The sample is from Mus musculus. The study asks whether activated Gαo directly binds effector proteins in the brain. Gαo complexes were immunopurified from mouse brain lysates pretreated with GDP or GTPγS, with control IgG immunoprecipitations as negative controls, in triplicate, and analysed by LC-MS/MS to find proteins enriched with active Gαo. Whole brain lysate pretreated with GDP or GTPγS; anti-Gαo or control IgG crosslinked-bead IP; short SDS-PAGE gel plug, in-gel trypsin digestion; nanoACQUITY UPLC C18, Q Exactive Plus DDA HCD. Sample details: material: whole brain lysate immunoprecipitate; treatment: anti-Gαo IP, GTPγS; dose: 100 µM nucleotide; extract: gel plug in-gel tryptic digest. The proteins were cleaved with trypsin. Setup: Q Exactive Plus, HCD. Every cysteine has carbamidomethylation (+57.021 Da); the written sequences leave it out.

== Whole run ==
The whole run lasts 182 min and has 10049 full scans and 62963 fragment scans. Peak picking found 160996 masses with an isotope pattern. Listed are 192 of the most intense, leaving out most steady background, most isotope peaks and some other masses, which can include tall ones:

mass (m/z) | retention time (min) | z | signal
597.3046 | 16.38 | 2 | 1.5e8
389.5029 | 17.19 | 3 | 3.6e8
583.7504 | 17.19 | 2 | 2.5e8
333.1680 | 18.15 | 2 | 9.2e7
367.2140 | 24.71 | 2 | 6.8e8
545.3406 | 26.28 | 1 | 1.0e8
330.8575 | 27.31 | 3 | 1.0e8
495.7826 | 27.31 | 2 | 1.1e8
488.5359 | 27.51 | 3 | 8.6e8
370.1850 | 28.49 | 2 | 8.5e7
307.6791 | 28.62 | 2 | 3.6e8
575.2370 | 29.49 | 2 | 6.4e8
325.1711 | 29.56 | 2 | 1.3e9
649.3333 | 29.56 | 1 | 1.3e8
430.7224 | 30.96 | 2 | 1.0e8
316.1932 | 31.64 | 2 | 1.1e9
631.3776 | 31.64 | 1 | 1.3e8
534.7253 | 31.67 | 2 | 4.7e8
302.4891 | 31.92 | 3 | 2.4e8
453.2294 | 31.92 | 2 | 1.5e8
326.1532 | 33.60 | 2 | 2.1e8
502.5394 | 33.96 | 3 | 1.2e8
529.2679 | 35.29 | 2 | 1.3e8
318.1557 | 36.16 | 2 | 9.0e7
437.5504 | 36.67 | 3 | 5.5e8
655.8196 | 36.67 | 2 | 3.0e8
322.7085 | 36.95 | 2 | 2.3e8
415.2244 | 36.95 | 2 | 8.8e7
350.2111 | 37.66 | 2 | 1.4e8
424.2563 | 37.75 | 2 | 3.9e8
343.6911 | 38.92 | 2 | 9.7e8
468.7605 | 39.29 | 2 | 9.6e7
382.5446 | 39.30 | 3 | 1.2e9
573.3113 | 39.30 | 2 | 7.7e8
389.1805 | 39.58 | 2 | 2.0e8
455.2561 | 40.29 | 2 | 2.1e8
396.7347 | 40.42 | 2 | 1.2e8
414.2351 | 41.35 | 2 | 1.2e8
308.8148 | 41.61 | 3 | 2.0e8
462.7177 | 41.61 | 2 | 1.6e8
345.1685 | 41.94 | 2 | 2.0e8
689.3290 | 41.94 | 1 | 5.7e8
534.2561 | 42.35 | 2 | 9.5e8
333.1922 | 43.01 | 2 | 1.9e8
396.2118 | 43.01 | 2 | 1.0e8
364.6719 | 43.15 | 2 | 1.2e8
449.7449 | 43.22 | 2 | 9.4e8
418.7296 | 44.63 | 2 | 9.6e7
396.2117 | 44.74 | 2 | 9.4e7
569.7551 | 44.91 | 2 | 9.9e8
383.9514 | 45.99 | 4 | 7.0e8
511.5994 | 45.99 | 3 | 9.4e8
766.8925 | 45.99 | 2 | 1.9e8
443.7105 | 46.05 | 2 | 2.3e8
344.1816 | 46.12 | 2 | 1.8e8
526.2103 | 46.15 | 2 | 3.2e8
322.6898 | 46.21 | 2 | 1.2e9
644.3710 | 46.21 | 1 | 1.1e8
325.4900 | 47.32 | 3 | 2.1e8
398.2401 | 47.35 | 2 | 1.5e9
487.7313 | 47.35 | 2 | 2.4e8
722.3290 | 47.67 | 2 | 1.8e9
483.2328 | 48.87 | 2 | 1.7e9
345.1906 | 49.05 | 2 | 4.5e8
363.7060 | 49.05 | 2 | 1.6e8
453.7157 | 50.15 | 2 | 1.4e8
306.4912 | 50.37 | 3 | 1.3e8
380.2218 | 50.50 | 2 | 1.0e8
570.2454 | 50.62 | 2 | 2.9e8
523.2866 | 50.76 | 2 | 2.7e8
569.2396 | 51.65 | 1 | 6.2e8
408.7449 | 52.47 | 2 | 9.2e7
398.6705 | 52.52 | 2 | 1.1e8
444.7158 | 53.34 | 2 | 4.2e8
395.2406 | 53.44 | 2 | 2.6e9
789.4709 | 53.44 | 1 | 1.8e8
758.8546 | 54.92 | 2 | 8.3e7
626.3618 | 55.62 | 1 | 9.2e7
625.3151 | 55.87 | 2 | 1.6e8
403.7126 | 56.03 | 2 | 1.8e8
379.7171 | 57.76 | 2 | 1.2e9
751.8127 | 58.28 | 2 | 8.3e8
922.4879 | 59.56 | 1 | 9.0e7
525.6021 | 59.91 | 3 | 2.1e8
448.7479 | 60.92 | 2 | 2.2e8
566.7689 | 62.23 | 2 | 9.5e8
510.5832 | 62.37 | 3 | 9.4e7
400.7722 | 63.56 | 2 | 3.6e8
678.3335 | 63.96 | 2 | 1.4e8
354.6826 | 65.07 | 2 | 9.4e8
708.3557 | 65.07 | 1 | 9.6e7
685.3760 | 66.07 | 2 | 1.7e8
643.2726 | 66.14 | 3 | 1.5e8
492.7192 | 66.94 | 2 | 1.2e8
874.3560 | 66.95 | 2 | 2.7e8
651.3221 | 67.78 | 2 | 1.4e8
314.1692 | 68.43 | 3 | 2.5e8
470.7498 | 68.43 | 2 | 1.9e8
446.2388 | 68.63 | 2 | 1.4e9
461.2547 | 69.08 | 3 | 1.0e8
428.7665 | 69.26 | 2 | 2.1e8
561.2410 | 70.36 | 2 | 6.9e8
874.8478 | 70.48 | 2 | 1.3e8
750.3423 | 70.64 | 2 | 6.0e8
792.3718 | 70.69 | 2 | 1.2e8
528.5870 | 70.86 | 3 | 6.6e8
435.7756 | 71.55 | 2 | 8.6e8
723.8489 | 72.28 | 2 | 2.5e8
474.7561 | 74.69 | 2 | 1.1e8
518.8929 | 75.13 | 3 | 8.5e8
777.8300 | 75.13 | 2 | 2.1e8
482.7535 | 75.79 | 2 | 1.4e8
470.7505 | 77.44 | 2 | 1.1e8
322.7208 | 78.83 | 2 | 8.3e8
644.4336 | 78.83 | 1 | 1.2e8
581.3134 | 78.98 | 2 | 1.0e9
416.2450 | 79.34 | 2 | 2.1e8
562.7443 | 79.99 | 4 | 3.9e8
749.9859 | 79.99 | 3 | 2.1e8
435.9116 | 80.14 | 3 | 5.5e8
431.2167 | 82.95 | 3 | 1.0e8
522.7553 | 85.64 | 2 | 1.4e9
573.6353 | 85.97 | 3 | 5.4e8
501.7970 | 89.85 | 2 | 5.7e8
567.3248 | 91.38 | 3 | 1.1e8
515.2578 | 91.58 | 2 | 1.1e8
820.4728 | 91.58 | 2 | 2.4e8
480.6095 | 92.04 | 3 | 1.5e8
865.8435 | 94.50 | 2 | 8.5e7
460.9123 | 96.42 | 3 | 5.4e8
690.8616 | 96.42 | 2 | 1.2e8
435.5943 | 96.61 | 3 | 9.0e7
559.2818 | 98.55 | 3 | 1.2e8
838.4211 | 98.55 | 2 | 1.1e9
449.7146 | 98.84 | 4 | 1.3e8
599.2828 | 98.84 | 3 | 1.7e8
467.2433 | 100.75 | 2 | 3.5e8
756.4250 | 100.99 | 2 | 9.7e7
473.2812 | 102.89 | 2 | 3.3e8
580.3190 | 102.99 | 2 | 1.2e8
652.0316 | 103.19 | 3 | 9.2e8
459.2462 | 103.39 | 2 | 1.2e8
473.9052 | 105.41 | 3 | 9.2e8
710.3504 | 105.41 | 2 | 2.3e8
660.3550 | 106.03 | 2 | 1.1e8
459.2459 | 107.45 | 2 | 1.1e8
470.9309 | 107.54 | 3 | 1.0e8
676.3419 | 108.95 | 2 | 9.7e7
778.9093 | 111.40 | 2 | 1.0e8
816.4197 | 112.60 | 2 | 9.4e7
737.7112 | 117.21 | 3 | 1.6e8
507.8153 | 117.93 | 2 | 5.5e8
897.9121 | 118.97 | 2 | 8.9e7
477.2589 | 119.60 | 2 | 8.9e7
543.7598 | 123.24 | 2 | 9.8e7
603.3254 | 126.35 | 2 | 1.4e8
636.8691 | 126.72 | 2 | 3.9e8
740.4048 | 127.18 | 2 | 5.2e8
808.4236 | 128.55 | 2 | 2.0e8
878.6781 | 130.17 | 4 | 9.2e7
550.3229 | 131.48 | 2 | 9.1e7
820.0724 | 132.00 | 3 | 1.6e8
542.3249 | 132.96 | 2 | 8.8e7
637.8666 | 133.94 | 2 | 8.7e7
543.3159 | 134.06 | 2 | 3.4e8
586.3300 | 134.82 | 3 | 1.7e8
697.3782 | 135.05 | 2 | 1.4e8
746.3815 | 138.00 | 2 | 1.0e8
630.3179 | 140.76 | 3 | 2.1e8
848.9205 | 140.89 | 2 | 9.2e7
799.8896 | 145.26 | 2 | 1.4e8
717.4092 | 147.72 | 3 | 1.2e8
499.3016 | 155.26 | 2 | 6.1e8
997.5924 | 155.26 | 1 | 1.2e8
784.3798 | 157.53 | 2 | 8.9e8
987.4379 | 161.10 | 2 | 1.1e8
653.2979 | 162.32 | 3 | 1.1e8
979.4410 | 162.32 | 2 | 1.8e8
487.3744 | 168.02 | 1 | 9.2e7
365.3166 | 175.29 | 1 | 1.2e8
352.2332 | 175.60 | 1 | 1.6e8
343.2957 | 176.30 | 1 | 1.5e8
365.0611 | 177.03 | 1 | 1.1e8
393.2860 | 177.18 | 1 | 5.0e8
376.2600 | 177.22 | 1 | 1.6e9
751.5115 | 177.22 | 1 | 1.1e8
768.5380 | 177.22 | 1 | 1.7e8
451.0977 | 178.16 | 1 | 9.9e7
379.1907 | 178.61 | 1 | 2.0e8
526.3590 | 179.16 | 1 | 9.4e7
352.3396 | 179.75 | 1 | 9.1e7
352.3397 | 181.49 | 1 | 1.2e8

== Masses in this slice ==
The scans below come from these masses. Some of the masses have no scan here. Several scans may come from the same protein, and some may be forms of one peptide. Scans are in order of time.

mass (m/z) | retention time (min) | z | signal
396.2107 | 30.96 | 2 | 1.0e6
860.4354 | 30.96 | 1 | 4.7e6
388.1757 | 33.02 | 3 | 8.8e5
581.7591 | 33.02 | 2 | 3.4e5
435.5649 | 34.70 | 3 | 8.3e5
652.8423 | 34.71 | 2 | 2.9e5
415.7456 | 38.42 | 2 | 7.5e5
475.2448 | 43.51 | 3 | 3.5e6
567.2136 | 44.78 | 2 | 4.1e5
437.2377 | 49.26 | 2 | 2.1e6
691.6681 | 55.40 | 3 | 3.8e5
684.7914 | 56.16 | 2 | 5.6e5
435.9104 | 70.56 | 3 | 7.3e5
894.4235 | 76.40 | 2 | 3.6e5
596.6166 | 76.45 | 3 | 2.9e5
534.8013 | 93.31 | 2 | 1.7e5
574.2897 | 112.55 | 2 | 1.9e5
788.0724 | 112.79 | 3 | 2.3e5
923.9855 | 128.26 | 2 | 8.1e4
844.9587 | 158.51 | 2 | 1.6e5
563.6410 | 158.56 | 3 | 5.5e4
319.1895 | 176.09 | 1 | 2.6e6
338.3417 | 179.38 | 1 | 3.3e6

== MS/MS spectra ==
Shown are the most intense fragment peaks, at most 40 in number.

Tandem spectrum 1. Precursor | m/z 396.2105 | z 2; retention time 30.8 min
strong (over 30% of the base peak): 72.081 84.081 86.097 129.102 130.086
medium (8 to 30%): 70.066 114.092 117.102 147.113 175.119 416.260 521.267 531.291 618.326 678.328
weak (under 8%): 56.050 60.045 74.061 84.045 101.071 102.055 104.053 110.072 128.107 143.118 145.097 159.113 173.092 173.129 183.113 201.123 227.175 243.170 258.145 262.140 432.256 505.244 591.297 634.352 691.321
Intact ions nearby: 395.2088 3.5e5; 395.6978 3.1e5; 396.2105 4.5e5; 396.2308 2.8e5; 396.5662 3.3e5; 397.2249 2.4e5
Possible peptides:
#1 LSETVDK - good, 95%
From: Liprin-alpha-3 (Ppfia3, P60469)
Peaks accounted for:
60.045 → immonium S
72.081 → immonium V
74.061 → immonium T
84.045 → immonium E-H2O
84.081 → immonium K-NH3
86.097 → immonium L/I
102.055 → immonium E
129.102 → y1-H2O
130.086 → y1-NH3
147.113 → y1
173.129 → a2
183.113 → b2-H2O
201.123 → b2
262.140 → y2
591.297 → y5
678.328 → y6

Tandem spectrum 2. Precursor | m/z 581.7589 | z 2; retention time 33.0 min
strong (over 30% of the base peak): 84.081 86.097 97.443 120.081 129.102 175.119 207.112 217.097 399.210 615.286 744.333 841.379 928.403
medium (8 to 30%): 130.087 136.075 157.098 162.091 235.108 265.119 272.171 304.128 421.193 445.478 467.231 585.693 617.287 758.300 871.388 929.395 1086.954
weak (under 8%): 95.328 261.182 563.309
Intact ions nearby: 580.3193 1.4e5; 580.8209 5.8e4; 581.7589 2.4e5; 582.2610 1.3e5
Possible peptides:
#1 FSSPETDSHR - firm, 99%
From: Carnitine O-palmitoyltransferase 1, liver isoform (Cpt1a, P97742)
Peaks accounted for:
120.081 → immonium F
175.119 → y1
207.112 → a2
217.097 → b2-H2O
235.108 → b2
304.128 → b3-H2O
399.210 → y3
421.193 → y7(2+)
615.286 → y5
744.333 → y6
841.379 → y7
928.403 → y8

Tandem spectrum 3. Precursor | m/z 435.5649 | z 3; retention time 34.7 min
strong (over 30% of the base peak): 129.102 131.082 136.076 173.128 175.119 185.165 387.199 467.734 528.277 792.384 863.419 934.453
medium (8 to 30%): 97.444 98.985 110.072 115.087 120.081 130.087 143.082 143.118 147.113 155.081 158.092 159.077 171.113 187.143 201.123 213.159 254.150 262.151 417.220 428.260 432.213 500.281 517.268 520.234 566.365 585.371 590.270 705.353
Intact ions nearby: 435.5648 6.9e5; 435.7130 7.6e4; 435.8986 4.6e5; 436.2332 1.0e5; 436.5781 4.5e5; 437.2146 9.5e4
Possible peptides:
#1 ASIVAASGKEESR - firm, 99%
From: G protein-regulated inducer of neurite outgrowth 3 (Gprin3, Q8BWS5)
Peaks accounted for:
115.087 → AA-CO internal
131.082 → a2
143.082 → AA internal
143.118 → VA-CO internal
158.092 → y1-NH3
159.077 → b2
171.113 → VA internal
173.128 → SI-CO internal
175.119 → y1
185.165 → IV-CO internal
201.123 → SI internal
213.159 → IV internal
254.150 → b3-H2O
262.151 → y2
432.213 → y8(2+)
467.734 → y9(2+)
517.268 → y10(2+)
520.234 → y4
705.353 → y6
792.384 → y7
863.419 → y8
934.453 → y9

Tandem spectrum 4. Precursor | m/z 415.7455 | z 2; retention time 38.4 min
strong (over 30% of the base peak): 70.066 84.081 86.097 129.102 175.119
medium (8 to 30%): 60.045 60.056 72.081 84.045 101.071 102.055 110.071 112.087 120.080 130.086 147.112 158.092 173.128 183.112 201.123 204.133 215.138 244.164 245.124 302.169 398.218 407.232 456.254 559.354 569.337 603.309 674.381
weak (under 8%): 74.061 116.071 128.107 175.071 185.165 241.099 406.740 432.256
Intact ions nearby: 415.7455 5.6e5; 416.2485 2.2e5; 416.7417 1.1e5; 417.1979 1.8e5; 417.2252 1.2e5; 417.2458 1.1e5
Possible peptides:
#1 RDALLSR - firm, 98%
From: Spectrin alpha chain, non-erythrocytic 1 (Sptan1, P16546)
Peaks accounted for:
60.045 → immonium S
86.097 → immonium L/I
112.087 → immonium R-NH3
158.092 → y1-NH3
175.119 → y1
245.124 → y2-NH3
406.740 → prec-H2O(2+)
407.232 → prec-NH3(2+)
456.254 → b4
559.354 → y5
569.337 → b5
674.381 → y6

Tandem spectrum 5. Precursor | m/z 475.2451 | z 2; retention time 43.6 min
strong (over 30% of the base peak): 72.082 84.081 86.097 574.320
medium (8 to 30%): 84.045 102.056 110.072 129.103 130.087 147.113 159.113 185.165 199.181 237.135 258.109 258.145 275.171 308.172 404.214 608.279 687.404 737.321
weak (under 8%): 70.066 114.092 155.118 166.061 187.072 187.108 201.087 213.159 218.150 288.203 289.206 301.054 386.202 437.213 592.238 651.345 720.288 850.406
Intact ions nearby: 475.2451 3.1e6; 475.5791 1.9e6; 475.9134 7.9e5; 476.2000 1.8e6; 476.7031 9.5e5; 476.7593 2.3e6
Possible peptides: no confident match

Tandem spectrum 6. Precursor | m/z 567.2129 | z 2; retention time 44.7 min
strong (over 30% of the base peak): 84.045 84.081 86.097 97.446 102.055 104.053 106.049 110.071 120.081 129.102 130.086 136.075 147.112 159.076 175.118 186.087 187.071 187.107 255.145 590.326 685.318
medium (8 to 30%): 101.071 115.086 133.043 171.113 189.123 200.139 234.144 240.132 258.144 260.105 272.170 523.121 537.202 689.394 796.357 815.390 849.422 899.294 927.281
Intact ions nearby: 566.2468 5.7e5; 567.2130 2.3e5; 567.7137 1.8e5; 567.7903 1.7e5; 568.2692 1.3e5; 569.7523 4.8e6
Possible peptides: unidentified

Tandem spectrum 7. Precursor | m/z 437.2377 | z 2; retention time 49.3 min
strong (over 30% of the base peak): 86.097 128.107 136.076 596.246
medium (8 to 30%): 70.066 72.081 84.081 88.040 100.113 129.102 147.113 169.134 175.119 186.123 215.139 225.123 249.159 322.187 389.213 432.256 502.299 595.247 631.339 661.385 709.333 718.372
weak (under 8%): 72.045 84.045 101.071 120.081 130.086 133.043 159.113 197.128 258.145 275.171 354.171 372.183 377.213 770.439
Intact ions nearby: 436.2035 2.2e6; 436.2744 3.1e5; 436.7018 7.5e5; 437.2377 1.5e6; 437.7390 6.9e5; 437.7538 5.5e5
Possible peptides:
#1 (+42.01)-LSELNQK - good, 90%
From: Spectrin alpha chain, non-erythrocytic 1 (Sptan1, P16546)
Peaks accounted for:
84.045 → immonium E-H2O
84.081 → immonium K-NH3
86.097 → immonium L/I
101.071 → immonium Q
128.107 → a1
129.102 → y1-H2O
130.086 → y1-NH3
147.113 → y1
215.139 → a2
225.123 → b2-H2O
258.145 → y2-NH3
275.171 → y2
389.213 → y3
502.299 → y4
631.339 → y5
718.372 → y6

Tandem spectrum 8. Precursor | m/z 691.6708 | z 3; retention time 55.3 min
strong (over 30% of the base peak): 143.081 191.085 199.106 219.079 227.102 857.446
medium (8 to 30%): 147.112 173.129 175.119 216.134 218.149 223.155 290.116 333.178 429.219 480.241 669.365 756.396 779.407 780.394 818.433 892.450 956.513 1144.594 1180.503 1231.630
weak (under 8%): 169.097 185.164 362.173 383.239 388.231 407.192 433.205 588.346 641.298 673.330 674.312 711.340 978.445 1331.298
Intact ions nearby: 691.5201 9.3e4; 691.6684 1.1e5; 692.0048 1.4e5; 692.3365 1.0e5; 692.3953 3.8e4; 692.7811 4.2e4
Possible peptides:
#1 SMAPEPTQSSTVTSSAQHVK - firm, 99%
From: Bridge-like lipid transfer protein family member 3B (Bltp3b, A2RSJ4)
Peaks accounted for:
147.112 → y1
169.097 → AP internal
191.085 → a2
199.106 → PT internal
219.079 → b2
227.102 → PE internal
290.116 → b3
383.239 → y3
669.365 → y6
756.396 → y7
857.446 → y8
892.450 → y17(2+)
956.513 → y9
1144.594 → y11
1231.630 → y12

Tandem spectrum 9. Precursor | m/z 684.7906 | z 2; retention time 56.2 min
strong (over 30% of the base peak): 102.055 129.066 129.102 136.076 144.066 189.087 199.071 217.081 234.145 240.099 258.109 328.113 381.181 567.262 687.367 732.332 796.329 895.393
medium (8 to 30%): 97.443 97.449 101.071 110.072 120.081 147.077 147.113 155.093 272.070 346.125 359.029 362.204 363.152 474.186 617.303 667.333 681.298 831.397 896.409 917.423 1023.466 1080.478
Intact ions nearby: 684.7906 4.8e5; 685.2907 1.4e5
Possible peptides:
#1 DTEQVDNWM(+15.99)SK - firm, 99%
From: Spectrin alpha chain, non-erythrocytic 1 (Sptan1, P16546)
Peaks accounted for:
101.071 → immonium Q
102.055 → immonium E
129.102 → y1-H2O
147.113 → y1
189.087 → a2
199.071 → b2-H2O
217.081 → b2
234.145 → y2
240.099 → EQ-H2O internal
258.109 → EQ internal
328.113 → b3-H2O
346.125 → b3
381.181 → y3
474.186 → b4
567.262 → y4
617.303 → y5-CH4SO
681.298 → y5
732.332 → y6-CH4SO
796.329 → y6
831.397 → y7-CH4SO
895.393 → y7
1023.466 → y8

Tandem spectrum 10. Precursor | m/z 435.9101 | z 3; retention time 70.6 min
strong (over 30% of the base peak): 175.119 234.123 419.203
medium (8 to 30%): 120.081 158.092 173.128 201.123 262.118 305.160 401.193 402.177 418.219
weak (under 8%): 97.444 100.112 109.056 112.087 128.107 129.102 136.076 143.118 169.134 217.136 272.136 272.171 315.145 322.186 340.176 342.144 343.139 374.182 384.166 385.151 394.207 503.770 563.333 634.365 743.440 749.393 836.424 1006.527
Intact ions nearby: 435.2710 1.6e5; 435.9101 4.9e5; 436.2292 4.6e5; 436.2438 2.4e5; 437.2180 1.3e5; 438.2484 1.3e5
Possible peptides:
#1 TVVGLSDAYKPR - firm, 99%
From: Coiled-coil domain-containing protein 93 (Ccdc93, Q7TQK5)
Peaks accounted for:
112.087 → immonium R-NH3
136.076 → immonium Y
158.092 → y1-NH3
173.128 → a2
175.119 → y1
201.123 → b2
272.171 → y2
503.770 → y9(2+)
563.333 → y4
634.365 → y5
749.393 → y6
836.424 → y7
1006.527 → y9

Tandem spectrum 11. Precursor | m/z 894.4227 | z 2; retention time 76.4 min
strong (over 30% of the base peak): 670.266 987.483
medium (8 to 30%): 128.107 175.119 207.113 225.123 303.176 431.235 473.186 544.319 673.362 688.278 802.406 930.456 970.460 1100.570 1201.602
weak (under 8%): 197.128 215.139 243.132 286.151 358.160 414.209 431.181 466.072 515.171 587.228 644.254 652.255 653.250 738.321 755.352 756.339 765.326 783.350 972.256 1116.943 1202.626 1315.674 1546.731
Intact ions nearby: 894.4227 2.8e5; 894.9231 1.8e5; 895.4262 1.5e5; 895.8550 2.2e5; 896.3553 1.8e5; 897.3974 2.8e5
Possible peptides:
#1 (+42.01)-LSDDNTIGQEEIQQR - good, 85%
From: Spectrin alpha chain, non-erythrocytic 1 (Sptan1, P16546)
Peaks accounted for:
128.107 → a1
175.119 → y1
215.139 → a2
225.123 → b2-H2O
243.132 → b2
286.151 → y2-NH3
303.176 → y2
358.160 → b3
414.209 → y3-NH3
431.235 → y3
473.186 → b4
544.319 → y4
587.228 → b5
670.266 → b6-H2O
673.362 → y5
688.278 → b6
783.350 → b7-H2O
802.406 → y6
930.456 → y7
970.460 → y8-NH3
987.483 → y8
1100.570 → y9
1201.602 → y10

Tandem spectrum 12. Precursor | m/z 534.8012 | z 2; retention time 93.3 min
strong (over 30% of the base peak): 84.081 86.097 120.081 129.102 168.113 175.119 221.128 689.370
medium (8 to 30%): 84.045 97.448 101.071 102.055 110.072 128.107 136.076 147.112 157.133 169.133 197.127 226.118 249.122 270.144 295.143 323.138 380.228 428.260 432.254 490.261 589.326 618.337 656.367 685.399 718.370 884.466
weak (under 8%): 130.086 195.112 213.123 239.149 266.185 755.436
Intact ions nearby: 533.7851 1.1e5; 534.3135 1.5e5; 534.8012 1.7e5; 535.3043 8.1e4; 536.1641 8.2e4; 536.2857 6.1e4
Possible peptides: unknown

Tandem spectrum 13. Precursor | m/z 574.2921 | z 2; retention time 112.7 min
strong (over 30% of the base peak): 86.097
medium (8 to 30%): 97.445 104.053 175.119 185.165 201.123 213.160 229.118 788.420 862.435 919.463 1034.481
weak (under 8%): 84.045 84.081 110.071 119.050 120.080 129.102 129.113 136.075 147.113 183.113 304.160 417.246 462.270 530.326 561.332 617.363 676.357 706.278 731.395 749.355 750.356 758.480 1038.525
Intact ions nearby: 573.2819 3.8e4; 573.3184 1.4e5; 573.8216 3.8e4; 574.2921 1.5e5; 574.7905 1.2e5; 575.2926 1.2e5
Possible peptides:
#1 IDMGNSLIER - firm, 99%
From: Spectrin alpha chain, non-erythrocytic 1 (Sptan1, P16546)
Peaks accounted for:
84.045 → immonium E-H2O
86.097 → immonium L/I
104.053 → immonium M
129.113 → immonium R
175.119 → y1
201.123 → a2
229.118 → b2
304.160 → y2
417.246 → y3
530.326 → y4
617.363 → y5
731.395 → y6
788.420 → y7
919.463 → y8
1034.481 → y9

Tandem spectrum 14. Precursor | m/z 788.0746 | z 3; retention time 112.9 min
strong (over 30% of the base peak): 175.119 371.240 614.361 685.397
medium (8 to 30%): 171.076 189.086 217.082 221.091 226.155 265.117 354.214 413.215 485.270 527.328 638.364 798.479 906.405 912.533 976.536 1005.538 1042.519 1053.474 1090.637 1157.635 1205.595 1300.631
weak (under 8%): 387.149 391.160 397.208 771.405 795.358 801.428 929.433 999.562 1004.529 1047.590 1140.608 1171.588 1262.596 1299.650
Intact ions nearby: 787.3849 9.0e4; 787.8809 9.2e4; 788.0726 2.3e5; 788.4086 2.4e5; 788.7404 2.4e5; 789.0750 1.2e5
Possible peptides:
#1 SETSPKPW(+15.99)IYGTSNLASGVPVR - tentative, 50%
#2 SETSPKP(+15.99)WIYGTSNLASGVPVR - speculative, 10%
#3 SETSP(+15.99)KPWIYGTSNLASGVPVR - speculative, 10%
Positional isomers that this scan does not fully resolve.
From: Immunoglobulin kappa variable 4-53 (Igkv4-53, A0A0G2JFC6), if the peptide is right
Peaks accounted for (first sequence):
175.119 → y1
189.086 → a2
217.082 → b2
221.091 → YG internal
226.155 → PK internal
354.214 → y3-NH3
371.240 → y3
387.149 → b4-H2O
413.215 → PW(+15.99)I internal
527.328 → y5
614.361 → y6
638.364 → PKPW(+15.99)I internal
685.397 → y7
798.479 → y8
801.428 → PKPW(+15.99)IY internal
912.533 → y9
929.433 → b8
999.562 → y10
1042.519 → b9
1140.608 → y12-NH3
1157.635 → y12
1205.595 → b10
1262.596 → b11

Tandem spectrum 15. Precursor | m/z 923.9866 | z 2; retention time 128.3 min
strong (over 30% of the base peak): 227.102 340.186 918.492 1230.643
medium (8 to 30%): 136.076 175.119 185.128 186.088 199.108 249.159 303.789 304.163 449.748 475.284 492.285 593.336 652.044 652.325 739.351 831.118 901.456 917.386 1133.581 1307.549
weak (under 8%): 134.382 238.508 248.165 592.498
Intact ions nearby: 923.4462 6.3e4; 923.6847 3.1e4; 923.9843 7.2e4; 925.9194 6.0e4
Possible peptides:
#1 LYPELPSQPEVTPFTK with an M+1 precursor - good, 90%
From: Ectopic P granules protein 5 homolog (Epg5, Q80TA9)
Peaks accounted for:
136.076 → immonium Y
199.108 → TP internal
227.102 → PE internal
248.165 → y2
249.159 → a2
492.285 → y4
593.336 → y5
901.456 → y8-NH3
918.492 → y8
1133.581 → y10
1230.643 → y11

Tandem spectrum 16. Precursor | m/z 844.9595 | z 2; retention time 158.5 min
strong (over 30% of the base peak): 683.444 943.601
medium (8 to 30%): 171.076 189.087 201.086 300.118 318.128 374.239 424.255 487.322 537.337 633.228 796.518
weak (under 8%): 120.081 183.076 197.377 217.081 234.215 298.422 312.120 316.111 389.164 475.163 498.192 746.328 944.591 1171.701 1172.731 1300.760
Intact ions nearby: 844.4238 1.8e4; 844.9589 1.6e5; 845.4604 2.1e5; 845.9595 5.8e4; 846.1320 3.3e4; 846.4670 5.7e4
Possible peptides:
#1 TSEAEDIFIPVLNIK - firm, 99%
From: Exopolyphosphatase PRUNE1 (Prune1, Q8BIW1)
Peaks accounted for:
120.081 → immonium F
171.076 → b2-H2O
183.076 → EA-H2O internal
189.087 → b2
201.086 → EA internal
217.081 → SE internal
300.118 → b3-H2O
316.111 → AED internal
318.128 → b3
374.239 → y3
389.164 → b4
424.255 → PVLN internal
487.322 → y4
537.337 → PVLNI internal
633.228 → b6
683.444 → y6
746.328 → b7
796.518 → y7
943.601 → y8
1171.701 → y10
1300.760 → y11

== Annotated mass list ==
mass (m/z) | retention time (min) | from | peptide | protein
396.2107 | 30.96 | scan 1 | LSETVDK | Ppfia3
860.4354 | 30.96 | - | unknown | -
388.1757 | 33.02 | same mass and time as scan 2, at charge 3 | FSSPETDSHR | Cpt1a
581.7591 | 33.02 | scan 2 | FSSPETDSHR | Cpt1a
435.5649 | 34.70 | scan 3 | ASIVAASGKEESR | Gprin3
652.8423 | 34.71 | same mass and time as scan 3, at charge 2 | ASIVAASGKEESR | Gprin3
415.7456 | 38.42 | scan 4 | RDALLSR | Sptan1
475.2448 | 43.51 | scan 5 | unknown | -
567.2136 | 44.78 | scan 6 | unknown | -
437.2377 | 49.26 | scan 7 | (+42.01)-LSELNQK | Sptan1
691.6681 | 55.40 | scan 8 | SMAPEPTQSSTVTSSAQHVK | Bltp3b
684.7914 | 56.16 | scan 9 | DTEQVDNWM(+15.99)SK | Sptan1
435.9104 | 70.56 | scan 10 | TVVGLSDAYKPR | Ccdc93
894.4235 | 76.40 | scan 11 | (+42.01)-LSDDNTIGQEEIQQR | Sptan1
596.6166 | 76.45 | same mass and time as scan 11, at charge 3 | (+42.01)-LSDDNTIGQEEIQQR | Sptan1
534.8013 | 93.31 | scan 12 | unknown | -
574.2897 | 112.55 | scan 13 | IDMGNSLIER | Sptan1
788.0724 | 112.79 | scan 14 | SETSPKPW(+15.99)IYGTSNLASGVPVR (uncertain) | Igkv4-53, if the peptide is right
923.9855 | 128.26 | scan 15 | LYPELPSQPEVTPFTK with an M+1 precursor | Epg5
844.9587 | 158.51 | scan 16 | TSEAEDIFIPVLNIK | Prune1
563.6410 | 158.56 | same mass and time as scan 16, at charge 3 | TSEAEDIFIPVLNIK | Prune1
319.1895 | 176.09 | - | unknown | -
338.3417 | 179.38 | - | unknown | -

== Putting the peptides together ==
- Scans 4, 7, 9, 11 and 13: 5 peptides of Spectrin alpha chain, non-erythrocytic 1 (Sptan1, P16546). These scans cover residues 475-485, 548-554, 865-871, 1610-1619 and 1830-1844 of its 2472 residues.